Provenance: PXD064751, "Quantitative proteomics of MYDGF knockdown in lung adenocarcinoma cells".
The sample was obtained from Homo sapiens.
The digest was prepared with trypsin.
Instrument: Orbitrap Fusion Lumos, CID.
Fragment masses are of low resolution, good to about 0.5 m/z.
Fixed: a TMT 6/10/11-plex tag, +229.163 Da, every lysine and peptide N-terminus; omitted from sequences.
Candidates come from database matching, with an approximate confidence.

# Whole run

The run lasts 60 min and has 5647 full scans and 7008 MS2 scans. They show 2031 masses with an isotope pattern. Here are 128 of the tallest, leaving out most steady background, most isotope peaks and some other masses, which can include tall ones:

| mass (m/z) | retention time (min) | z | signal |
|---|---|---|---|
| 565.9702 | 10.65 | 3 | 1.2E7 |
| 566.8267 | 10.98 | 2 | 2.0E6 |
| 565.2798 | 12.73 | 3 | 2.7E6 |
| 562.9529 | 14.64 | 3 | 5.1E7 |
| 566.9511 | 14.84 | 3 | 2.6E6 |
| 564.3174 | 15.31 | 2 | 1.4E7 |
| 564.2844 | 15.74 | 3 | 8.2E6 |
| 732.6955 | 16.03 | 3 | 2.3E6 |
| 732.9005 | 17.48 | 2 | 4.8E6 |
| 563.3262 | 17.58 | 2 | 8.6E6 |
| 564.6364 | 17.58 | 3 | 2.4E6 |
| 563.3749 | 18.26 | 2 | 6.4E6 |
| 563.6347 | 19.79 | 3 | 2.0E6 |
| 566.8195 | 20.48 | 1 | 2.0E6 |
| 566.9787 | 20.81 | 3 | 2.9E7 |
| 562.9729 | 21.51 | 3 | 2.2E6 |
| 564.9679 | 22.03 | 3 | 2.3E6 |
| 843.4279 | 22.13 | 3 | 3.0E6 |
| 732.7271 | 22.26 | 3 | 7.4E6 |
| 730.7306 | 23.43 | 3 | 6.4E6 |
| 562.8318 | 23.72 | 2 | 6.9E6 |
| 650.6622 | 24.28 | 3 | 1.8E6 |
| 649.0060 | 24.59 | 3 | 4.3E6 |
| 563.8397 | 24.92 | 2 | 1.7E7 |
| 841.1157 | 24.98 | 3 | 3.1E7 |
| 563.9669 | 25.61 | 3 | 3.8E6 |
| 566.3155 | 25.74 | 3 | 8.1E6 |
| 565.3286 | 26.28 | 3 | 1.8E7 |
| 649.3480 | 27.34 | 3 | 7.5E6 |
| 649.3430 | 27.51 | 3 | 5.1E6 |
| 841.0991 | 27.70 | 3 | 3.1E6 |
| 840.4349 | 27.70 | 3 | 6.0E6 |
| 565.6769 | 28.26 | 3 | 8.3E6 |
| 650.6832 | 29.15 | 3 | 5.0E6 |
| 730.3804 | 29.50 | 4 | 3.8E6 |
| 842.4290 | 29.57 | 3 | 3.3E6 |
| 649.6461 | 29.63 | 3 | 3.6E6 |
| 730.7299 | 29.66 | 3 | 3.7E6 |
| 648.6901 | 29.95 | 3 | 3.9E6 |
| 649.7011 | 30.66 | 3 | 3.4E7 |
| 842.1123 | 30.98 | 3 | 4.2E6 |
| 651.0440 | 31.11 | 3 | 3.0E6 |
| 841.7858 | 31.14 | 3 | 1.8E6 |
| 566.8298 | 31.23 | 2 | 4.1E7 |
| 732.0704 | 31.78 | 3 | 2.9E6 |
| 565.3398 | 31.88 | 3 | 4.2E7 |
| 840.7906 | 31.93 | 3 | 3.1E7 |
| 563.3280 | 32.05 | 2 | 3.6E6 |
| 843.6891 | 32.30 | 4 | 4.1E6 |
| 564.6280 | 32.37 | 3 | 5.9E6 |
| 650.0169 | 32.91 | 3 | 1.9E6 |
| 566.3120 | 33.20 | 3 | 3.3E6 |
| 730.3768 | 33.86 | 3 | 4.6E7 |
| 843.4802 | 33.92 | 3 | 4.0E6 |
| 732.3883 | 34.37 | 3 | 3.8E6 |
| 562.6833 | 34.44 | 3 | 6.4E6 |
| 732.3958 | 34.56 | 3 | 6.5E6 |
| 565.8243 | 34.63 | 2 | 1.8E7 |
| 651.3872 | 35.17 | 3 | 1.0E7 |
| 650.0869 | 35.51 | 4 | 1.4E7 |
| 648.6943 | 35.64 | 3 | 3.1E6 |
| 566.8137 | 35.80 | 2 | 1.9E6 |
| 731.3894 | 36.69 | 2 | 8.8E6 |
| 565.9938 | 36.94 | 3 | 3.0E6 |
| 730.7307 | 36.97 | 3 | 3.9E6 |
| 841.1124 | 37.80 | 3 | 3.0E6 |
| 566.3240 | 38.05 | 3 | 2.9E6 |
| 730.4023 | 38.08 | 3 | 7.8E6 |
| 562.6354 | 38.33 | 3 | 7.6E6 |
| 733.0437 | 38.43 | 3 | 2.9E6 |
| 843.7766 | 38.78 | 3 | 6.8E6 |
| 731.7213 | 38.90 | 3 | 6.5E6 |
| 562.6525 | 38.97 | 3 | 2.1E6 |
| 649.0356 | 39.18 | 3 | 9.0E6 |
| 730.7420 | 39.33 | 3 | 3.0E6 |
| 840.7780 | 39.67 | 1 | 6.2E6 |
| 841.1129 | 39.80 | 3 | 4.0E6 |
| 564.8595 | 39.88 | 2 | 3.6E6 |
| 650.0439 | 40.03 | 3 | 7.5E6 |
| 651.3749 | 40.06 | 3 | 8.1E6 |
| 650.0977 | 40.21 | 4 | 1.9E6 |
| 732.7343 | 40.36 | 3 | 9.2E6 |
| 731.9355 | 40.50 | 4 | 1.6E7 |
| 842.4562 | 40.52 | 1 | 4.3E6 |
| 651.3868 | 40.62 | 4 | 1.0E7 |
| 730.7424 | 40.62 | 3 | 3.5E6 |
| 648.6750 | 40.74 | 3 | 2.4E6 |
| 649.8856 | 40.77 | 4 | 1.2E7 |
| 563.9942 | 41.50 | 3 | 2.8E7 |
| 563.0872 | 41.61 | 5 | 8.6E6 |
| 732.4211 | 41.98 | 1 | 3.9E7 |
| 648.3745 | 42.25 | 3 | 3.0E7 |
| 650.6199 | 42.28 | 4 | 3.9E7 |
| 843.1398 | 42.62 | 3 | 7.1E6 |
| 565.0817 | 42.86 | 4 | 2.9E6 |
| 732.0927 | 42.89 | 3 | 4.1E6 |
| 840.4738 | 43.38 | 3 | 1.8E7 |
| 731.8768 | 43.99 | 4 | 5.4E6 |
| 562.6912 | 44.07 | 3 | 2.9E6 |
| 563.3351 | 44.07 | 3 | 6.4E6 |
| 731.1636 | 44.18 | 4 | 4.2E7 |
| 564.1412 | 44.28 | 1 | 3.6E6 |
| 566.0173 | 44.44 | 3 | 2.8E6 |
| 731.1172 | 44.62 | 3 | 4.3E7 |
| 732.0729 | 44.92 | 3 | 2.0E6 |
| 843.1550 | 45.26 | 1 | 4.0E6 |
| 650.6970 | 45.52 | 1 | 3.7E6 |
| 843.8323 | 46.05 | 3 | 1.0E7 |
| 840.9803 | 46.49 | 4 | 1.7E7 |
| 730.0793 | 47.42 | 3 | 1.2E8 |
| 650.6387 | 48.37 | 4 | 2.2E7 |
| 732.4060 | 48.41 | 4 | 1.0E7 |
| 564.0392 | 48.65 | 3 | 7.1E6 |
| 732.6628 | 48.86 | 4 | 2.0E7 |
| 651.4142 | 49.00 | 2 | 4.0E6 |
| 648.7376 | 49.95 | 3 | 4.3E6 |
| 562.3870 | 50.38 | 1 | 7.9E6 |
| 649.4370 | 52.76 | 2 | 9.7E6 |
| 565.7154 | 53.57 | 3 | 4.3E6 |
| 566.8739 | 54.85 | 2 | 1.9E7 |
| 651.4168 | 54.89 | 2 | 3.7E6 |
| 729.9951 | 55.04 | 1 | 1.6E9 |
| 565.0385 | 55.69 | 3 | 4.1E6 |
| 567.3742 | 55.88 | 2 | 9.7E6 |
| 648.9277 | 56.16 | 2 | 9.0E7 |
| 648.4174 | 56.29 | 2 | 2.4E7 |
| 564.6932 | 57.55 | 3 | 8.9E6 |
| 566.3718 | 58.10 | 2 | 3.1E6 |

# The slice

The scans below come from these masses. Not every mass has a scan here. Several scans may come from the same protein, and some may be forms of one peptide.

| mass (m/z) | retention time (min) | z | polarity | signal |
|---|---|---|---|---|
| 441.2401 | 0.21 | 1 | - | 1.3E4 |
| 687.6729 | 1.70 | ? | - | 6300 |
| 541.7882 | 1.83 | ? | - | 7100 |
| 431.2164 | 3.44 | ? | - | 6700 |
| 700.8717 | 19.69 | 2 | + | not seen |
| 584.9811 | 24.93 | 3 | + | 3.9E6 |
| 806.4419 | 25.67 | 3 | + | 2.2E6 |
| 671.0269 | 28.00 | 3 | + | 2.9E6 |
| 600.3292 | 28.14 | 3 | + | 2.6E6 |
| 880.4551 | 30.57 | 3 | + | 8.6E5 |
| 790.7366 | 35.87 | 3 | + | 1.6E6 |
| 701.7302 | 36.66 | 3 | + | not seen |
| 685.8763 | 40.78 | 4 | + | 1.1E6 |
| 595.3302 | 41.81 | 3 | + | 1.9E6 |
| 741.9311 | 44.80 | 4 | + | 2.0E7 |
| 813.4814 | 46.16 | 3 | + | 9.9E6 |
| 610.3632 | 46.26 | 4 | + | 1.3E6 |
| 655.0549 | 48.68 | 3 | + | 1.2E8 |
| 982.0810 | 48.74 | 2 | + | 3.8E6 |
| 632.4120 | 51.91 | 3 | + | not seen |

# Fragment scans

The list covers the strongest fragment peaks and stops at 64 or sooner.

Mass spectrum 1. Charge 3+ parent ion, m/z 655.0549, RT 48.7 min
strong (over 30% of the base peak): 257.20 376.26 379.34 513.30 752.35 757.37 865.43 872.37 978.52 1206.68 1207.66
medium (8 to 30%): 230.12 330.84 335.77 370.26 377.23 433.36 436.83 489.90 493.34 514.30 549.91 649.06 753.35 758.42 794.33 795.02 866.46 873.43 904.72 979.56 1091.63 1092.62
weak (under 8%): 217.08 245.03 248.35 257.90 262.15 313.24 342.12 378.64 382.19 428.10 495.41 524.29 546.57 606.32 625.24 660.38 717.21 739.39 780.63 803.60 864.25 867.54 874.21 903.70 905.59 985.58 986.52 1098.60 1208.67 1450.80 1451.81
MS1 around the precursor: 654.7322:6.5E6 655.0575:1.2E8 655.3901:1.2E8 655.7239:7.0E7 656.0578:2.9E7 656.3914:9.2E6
Proposed peptides:
- FFEVILIDPFHK 0.99
Source protein: Large ribosomal subunit protein eL15 (RPL15, P61313)
Labelled peaks: y4++ 379.34; y4 757.37; b5 865.43; b8 1206.68; b6 978.52; y1 376.26; y2 513.30; b4 752.35; b8 13C 1207.66; y5 872.37; y2++ 257.20; y5++ 436.83; b5 13C 866.46; y4 13C 758.42; b7 1091.63; b6 13C 979.56; b5++ 433.36; b11++ or y11++ 794.33; b4 13C 753.35; precursor-H2O+++ 649.06; y6++ 493.34; b7 13C 1092.62; y7++ 549.91; b6++ 489.90; y3++ 330.84; y2 13C 514.30; y5 13C 873.43; y6 985.58; y3 660.38; b2 524.29; y8++ 606.32; b10 13C 1451.81; y6 13C 986.52; b7++ 546.57; b10 1450.80; y7 1098.60; y4-H2O 739.39; a3 625.24

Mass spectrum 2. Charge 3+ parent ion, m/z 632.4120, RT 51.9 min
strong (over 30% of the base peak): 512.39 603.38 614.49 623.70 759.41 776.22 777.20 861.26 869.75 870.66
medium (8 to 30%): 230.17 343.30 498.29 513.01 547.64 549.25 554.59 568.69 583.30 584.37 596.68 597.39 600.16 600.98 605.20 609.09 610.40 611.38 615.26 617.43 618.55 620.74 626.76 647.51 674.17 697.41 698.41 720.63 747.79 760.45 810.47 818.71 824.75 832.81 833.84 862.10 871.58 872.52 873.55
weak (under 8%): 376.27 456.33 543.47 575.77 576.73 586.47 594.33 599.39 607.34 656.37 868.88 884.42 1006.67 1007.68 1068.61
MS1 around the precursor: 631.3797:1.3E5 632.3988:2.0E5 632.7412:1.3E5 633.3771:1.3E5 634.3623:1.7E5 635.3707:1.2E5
Proposed peptides:
- LLQLLGRLPLFGLGR 0.99
Source protein: Small ribosomal subunit protein mS34 (MRPS34, P82930)
Labelled peaks: y7 759.41; b12++ 776.22; b7++ 512.39; b14++ 861.26; b4 697.41; y8 872.52; b10++ 674.17; b13++ 832.81; y7 13C 760.45; b3 584.37; b9++ 617.43; b5 810.47; b11++ 747.79; y11++ 600.16; y5 549.25; b4 13C 698.41; y13++ 720.63; y8 13C 873.55; b1 343.30; y10++ 543.47; y12++ 656.37; y10-NH3 1068.61; b7-NH3 1006.67; b2 456.33

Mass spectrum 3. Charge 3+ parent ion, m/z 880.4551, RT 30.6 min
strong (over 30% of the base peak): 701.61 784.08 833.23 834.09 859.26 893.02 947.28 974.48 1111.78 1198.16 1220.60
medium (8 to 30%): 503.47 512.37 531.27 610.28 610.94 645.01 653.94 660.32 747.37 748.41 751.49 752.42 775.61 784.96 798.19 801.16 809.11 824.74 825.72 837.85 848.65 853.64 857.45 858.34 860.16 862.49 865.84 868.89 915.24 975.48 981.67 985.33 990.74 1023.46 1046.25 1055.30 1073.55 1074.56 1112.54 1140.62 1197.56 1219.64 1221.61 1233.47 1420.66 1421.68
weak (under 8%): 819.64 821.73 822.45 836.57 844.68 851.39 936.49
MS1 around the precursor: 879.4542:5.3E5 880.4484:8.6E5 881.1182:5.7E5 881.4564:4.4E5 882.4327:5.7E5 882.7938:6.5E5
Proposed peptides:
- NGNHVANSPVSIM(+15.99)VVQSEIGDAR 0.99
Source protein: Filamin-B (FLNB, O75369)
Labelled peaks: b13++ 784.08; b14++ 833.23; b16++ 947.28; b19++ 1111.78; b12-H2O++ 701.61; y11 1220.60; y9 974.48; y7 747.37; b18++ 1055.30; y15++ 809.11; y10 1073.55; b11-H2O++ 645.01; b21++ 1197.56; y8-H2O 857.45; b10++ 610.28; y13 1420.66; b5 or y14-H2O++ 751.49; y9 13C 975.48; y11 13C 1221.61; b11++ 653.94; y5 531.27; b8 1023.46; b8++ 512.37; b17++ 990.74; y7 13C 748.41; y10 13C 1074.56; y13 13C 1421.68; y6 660.32; b18-H2O++ 1046.25; y11++ 610.94; b10 1219.64; b17-H2O++ 981.67; b6 822.45; b7 936.49

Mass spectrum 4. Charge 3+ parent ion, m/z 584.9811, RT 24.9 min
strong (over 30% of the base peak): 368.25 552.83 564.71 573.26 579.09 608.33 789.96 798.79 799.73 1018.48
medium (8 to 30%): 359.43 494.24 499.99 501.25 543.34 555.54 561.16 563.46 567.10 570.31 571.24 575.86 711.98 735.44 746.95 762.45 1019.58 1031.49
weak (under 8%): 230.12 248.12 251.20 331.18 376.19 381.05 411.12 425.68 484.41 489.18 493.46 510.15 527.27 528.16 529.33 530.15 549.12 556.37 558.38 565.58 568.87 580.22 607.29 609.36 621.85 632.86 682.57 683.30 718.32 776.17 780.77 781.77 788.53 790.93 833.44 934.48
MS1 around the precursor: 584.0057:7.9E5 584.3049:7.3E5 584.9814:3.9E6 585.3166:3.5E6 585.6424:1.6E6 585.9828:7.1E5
Proposed peptides:
- TYNPPTDFSGLRR 0.99
Source protein: Zinc finger FYVE domain-containing protein 1 (ZFYVE1, Q9HBF4)
Labelled peaks: y6++ 368.25; b3 608.33; b7 1018.48; b12++ 789.96; y10++ 573.26; precursor-H2O+++ 579.09; y12++ or b11++ 711.98; y5-H2O 570.31; b2 494.24; y6-H2O++ 359.43; b7 13C 1019.58; y4 501.25; y9-NH3 1031.49; y6 735.44; b3 13C 609.36; y7++ 425.68

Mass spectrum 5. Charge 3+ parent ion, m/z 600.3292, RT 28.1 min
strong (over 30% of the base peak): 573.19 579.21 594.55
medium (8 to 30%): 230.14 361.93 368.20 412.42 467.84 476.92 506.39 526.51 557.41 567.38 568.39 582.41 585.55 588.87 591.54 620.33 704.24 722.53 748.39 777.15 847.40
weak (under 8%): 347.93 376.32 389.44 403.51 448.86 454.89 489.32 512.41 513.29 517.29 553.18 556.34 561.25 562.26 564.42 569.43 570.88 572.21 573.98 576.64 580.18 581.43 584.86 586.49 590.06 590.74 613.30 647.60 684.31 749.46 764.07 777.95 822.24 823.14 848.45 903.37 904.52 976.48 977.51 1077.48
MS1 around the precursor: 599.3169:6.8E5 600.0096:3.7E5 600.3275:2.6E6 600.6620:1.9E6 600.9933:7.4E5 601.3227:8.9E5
Proposed peptides:
- ELLHTEVQNLM(+15.99)AR 0.99
Source protein: Serine/threonine-protein kinase ULK3 (ULK3, Q6PHR2)
Labelled peaks: precursor-H2O+++ 594.55; b6++ 476.92; b3 585.55; b7++ 526.51; b6-H2O++ 467.84; y6 748.39; b4++ 361.93; b10++ 704.24; y7 847.40; y4 506.39; b5++ 412.42; b4 722.53; y5 620.33; a3 557.41; b3-H2O 567.38; y6 13C 749.46; y8 976.48; y9 1077.48; y7 13C 848.45; b3 13C 586.49; y8 13C 977.51; b9++ 647.60

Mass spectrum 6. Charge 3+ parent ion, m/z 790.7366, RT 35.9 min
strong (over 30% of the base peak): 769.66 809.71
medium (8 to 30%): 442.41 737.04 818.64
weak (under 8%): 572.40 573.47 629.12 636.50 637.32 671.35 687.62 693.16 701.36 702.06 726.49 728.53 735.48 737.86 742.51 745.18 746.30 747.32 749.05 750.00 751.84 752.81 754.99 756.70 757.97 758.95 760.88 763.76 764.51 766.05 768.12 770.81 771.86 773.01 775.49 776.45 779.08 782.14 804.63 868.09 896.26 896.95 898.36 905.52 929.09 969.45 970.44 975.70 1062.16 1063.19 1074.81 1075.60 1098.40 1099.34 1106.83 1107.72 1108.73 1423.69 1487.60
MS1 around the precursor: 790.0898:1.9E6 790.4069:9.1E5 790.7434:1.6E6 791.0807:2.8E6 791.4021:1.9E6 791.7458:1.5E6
Proposed peptides:
- VRWPDFNQEAYVGGTM(+15.99)VR 0.99
Source protein: Polypeptide N-acetylgalactosaminyltransferase 2 (GALNT2, Q10471)
Labelled peaks: b11-H2O++ 809.71; b10++ 737.04; b11++ 818.64; b5++ 442.41; b9++ 701.36; y6 636.50; b12++ 868.09; y7 735.48; y8 898.36; y9 969.45; b3 671.35; y6 13C 637.32; y9 13C 970.44

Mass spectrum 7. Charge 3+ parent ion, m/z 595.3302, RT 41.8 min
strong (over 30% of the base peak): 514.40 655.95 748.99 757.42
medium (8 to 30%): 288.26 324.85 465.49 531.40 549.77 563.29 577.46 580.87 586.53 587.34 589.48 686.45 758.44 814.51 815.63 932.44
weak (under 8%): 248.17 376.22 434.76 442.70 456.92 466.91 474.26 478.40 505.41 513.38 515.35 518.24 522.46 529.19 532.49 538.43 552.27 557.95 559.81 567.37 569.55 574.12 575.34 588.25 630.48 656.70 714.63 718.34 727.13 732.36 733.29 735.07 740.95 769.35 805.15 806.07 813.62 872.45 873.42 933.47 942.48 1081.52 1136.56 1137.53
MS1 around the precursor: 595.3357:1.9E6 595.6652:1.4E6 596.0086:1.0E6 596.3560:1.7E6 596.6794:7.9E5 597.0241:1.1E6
Proposed peptides:
- FRDTYDAVLWLR 0.99
Source protein: Structural maintenance of chromosomes protein 5 (SMC5, Q8IY18)
Labelled peaks: b6++ 514.40; b10++ 748.99; y6 757.42; b9++ 655.95; b3++ 324.85; y6 13C 758.44; b7++ 549.77; y2 288.26; y4 587.34; precursor-H2O+++ 589.48; y5 686.45; y3 474.26; y7 872.45; y9 1136.56; b4-NH3 732.36; y4 13C 588.25; y9 13C 1137.53; b4-NH3 13C 733.29; b7-NH3 1081.52; y8++ 518.24; y7 13C 873.42

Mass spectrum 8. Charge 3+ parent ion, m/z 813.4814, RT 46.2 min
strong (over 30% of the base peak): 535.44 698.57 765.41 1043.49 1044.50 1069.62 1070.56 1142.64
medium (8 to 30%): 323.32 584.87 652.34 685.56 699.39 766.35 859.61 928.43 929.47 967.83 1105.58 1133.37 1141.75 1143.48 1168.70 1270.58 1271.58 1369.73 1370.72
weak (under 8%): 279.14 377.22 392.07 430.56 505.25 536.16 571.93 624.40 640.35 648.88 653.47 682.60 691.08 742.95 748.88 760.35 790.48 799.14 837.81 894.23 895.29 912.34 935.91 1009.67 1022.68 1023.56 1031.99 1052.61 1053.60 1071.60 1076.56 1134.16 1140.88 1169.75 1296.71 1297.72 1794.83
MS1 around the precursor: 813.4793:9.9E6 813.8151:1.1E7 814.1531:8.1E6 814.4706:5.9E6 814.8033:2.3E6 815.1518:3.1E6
Proposed peptides:
- FQFLYDVQVPIVDKIR 0.99
Source protein: Monofunctional C1-tetrahydrofolate synthase, mitochondrial (MTHFD1L, Q6UB35)
Labelled peaks: y7 1069.62; y10++ 698.57; b6 1043.49; y7 13C 1070.56; b6 13C 1044.50; y7++ 535.44; b7 1142.64; b4 765.41; b8 1270.58; b3 652.34; y3++ 323.32; b9 1369.73; y8++ 584.87; b8 13C 1271.58; b4 13C 766.35; b5 928.43; b7 13C 1143.48; y5 859.61; y14++ 967.83; y8 1168.70; b9++ 685.56; y9++ 648.88; y9 1296.71; b2 505.25; y7-NH3 1052.61; y13++ 894.23; y4 760.35; y8 13C 1169.75; b1 377.22; y15-H2O++ 1022.68; a3 624.40; y9 13C 1297.72; b3 13C 653.47; y7-NH3 13C 1053.60; b11++ 790.48; b14++ 1076.56

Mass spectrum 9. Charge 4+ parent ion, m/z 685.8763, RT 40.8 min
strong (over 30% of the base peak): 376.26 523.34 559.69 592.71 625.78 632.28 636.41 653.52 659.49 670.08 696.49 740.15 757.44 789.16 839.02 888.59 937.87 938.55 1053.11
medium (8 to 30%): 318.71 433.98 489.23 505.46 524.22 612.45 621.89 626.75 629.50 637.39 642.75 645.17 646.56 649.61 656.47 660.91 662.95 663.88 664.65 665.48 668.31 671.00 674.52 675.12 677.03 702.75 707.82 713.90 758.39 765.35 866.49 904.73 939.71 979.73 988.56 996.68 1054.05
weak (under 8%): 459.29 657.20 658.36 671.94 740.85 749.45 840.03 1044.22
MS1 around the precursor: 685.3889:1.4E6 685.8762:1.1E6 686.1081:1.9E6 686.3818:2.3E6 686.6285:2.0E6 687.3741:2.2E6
Proposed peptides:
- DVYDDGKYVYVVTELM(+15.99)K 0.99
Source protein: Ribosomal protein S6 kinase alpha-3 (RPS6KA3, P51812)
Labelled peaks: y2 523.34; b14++ 1053.11; b11++ 888.59; b9++ 757.44; b10++ 839.02; y1 376.26; b12++ 937.87; y3 636.41; b13++ 988.56; y5 866.49; y4 765.35; y9++ 663.88; y5++ 433.98; y2 13C 524.22; y3++ 318.71; b8++ 707.82; b13-H2O++ 979.73; b14-H2O++ 1044.22

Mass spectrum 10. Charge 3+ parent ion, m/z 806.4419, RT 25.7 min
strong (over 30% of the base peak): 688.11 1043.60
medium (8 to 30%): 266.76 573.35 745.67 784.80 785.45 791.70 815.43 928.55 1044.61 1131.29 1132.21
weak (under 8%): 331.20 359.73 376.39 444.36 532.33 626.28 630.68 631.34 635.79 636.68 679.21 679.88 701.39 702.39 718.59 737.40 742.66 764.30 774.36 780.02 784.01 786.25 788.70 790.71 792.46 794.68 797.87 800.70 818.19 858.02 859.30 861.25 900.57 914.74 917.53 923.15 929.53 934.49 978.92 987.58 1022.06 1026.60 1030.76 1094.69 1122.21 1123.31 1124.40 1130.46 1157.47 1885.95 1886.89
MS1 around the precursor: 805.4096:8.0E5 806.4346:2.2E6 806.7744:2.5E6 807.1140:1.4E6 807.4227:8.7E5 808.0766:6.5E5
Proposed peptides:
- TIEQNIN(+0.98)NLNVSEADRK 0.98
Source protein: Condensin complex subunit 2 (NCAPH, Q15003)
Labelled peaks: y10++ 688.11; b7 1043.60; y11++ 745.67; b7 13C 1044.61; y2++ 266.76; b6 928.55; b5 815.43; b3 573.35; y2 532.33; b6 13C 929.53; b15 13C 1886.89; y14++ 923.15; y6-NH3 917.53; b15 1885.95; y6 934.49; b2 444.36; y15++ 987.58; a6 900.57; b9++ 635.79; y4 718.59; b7-NH3 1026.60; b1 331.20; b8 1157.47; y4++ 359.73; y1 376.39; y9++ 631.34

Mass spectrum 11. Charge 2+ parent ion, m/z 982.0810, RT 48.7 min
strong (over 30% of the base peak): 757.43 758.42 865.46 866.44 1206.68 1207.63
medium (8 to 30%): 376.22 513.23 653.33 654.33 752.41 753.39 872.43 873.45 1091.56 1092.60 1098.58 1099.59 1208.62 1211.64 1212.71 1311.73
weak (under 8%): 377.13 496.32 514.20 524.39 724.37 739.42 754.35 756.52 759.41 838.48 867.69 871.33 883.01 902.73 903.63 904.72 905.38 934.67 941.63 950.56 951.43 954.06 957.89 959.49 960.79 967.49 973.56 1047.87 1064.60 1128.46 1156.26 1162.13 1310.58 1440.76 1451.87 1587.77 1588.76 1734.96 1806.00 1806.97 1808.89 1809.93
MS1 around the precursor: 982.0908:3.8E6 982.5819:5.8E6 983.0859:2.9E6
The same neutral mass as scan 1, in a different charge state and at about the same time. Recurring here: that scan's b5, b7, b8, y1, y2, y4, y5 and y7.
Proposed peptides:
- FFEVILIDPFHK 0.99
Source protein: Large ribosomal subunit protein eL15 (RPL15, P61313)
Labelled peaks: y4 757.43; y4 13C 758.42; b8 1206.68; b5 865.46; b4 752.41; b3 653.33; y5 872.43; b7 1091.56; y7 1098.58; b3 13C 654.33; y8 1211.64; y1 376.22; y2 513.23; b11 13C 1588.76; b11 1587.77; a6 950.56; y2 13C 514.20; b2 524.39; y4-H2O 739.42; a4 724.37; y6-H2O 967.49

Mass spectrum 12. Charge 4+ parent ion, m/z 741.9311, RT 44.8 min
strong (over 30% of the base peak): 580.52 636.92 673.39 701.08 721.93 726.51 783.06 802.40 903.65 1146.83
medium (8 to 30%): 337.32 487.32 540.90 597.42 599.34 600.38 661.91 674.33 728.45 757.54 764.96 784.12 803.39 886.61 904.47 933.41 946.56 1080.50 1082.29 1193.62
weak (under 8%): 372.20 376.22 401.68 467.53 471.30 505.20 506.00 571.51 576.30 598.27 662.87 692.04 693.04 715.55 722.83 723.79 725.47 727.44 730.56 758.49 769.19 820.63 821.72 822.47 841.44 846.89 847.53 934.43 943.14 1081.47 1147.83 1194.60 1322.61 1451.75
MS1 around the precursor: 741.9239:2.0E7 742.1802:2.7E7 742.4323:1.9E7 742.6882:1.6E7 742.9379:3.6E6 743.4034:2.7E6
Proposed peptides:
- FVETNLFLEEIQIKEPAEK 0.99
Source protein: N-terminal kinase-like protein (SCYL1, Q96KG9)
Labelled peaks: b13++ 903.65; b11++ 783.06; y6++ 580.52; y4 673.39; b15++ 1146.83; b10++ 726.51; y8++ 701.08; y5 802.40; y7++ 636.92; b9++ 661.91; b14++ 1082.29; y4++ 337.32; b7 1080.50; b7++ 540.90; y4 13C 674.33; y2-H2O 487.32; y11++ 886.61; y9++ 757.54; b8++ 597.42; b8 1193.62; b6 933.41; y2 505.20; b7 13C 1081.47; b12++ 846.89; y12++ 943.14; b8 13C 1194.60; y1 376.22; b6 13C 934.43; y3 576.30; b10 1451.75; b9 1322.61

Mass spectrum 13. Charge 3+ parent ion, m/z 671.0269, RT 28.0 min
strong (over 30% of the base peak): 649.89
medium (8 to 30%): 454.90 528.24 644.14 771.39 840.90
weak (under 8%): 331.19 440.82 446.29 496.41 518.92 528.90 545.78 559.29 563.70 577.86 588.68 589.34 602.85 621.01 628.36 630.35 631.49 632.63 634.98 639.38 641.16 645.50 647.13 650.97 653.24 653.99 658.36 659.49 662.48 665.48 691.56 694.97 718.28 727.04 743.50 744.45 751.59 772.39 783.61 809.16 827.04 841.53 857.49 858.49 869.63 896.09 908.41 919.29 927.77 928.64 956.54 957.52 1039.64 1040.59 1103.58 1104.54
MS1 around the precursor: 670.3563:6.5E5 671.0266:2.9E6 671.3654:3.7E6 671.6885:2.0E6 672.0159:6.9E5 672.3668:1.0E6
Proposed peptides:
- ENGQLHM(+15.99)VNLALDGVR 0.99
Source protein: Leucine-rich repeat-containing protein 42 (LRRC42, Q9Y546)
Labelled peaks: b6++ 454.90; b7++ 528.24; b5 771.39; b13++ 840.90; y9 956.54; y8 857.49; b11++ 727.04; y6 630.35; y11++ 621.01; b8++ 577.86; b9++ 634.98; b4 658.36; b10++ 691.56; y10 1103.58; y7 743.50; y9 13C 957.52; y8 13C 858.49; b5 13C 772.39; b6 908.41; y10 13C 1104.54; y6 13C 631.49; y7 13C 744.45

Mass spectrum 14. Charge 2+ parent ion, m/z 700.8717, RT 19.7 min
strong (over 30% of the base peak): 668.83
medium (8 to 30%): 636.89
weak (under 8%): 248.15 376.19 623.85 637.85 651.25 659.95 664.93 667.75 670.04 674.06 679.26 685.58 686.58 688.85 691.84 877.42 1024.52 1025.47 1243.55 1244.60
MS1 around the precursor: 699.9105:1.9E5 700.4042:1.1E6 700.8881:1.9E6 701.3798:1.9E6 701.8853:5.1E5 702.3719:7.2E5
Proposed peptides:
- M(+15.99)M(+15.99)PEFQK 0.90
Source protein: Cytosolic 5'-nucleotidase 3A (NT5C3A, Q9H0P0)
Labelled peaks: precursor-H2O++ 691.84; y1 376.19

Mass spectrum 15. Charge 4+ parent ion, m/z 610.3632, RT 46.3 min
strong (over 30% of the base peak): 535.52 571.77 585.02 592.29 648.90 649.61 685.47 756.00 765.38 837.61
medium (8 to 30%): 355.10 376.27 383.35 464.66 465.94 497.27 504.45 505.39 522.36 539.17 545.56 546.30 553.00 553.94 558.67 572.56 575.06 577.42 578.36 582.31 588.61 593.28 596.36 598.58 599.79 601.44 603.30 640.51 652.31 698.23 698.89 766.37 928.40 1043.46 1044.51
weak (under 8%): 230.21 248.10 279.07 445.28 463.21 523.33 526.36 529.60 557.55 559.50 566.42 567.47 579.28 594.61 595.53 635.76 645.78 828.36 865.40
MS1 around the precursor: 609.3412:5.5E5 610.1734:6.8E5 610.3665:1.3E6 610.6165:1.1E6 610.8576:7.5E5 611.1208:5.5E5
The same neutral mass as scan 8, at another charge and at about the same time. The peaks in common include that scan's b4, b5, b6, b9++, y7++, y8++, y9++ and y10++.
Proposed peptides:
- FQFLYDVQVPIVDKIR 0.99
Source protein: Monofunctional C1-tetrahydrofolate synthase, mitochondrial (MTHFD1L, Q6UB35)
Labelled peaks: y7++ 535.52; y9++ 648.90; y12++ 837.61; y8++ 585.02; b9++ 685.47; b7++ 571.77; y11++ 756.00; b4 765.38; b3 652.31; b6 1043.46; y11+++ 504.45; y10++ 698.89; b6 13C 1044.51; b4 13C 766.37; b5 928.40; b8++ 635.76

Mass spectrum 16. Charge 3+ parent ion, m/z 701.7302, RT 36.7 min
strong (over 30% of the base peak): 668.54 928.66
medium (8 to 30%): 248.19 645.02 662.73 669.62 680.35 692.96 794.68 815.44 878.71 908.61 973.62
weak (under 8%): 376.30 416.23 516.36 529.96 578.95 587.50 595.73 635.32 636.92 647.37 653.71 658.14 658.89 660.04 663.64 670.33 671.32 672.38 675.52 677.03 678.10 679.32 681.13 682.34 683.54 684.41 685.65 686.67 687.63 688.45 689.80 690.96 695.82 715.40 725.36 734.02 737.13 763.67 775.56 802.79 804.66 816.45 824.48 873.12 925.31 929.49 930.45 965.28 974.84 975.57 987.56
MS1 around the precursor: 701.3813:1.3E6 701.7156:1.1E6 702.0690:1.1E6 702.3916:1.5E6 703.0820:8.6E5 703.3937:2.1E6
Proposed peptides: no peptide assigned

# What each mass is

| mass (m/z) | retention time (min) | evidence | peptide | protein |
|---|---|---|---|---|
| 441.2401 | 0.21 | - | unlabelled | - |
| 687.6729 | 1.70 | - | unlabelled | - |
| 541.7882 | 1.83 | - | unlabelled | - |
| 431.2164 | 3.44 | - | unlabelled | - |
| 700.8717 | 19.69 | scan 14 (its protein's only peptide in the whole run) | M(+15.99)M(+15.99)PEFQK | NT5C3A (rests on one peptide) |
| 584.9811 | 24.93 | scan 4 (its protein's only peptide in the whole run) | TYNPPTDFSGLRR | ZFYVE1 (rests on one peptide) |
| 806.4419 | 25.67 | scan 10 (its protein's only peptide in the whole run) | TIEQNIN(+0.98)NLNVSEADRK | NCAPH (rests on one peptide) |
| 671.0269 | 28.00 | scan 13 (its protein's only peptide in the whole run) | ENGQLHM(+15.99)VNLALDGVR | LRRC42 (rests on one peptide) |
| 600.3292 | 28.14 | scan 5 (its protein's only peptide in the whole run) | ELLHTEVQNLM(+15.99)AR | ULK3 (rests on one peptide) |
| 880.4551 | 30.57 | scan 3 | NGNHVANSPVSIM(+15.99)VVQSEIGDAR | FLNB |
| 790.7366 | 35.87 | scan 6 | VRWPDFNQEAYVGGTM(+15.99)VR | GALNT2 |
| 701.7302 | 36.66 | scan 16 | unlabelled | - |
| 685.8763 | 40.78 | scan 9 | DVYDDGKYVYVVTELM(+15.99)K | RPS6KA3 |
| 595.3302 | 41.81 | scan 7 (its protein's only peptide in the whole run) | FRDTYDAVLWLR | SMC5 (rests on one peptide) |
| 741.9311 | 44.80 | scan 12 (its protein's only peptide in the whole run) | FVETNLFLEEIQIKEPAEK | SCYL1 (rests on one peptide) |
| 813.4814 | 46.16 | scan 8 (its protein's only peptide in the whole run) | FQFLYDVQVPIVDKIR | MTHFD1L (rests on one peptide) |
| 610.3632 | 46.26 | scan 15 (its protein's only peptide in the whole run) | FQFLYDVQVPIVDKIR | MTHFD1L (rests on one peptide) |
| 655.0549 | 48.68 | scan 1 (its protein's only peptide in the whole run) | FFEVILIDPFHK | RPL15 (rests on one peptide) |
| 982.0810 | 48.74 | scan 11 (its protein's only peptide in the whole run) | FFEVILIDPFHK | RPL15 (rests on one peptide) |
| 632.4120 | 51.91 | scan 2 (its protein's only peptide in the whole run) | LLQLLGRLPLFGLGR | MRPS34 (rests on one peptide) |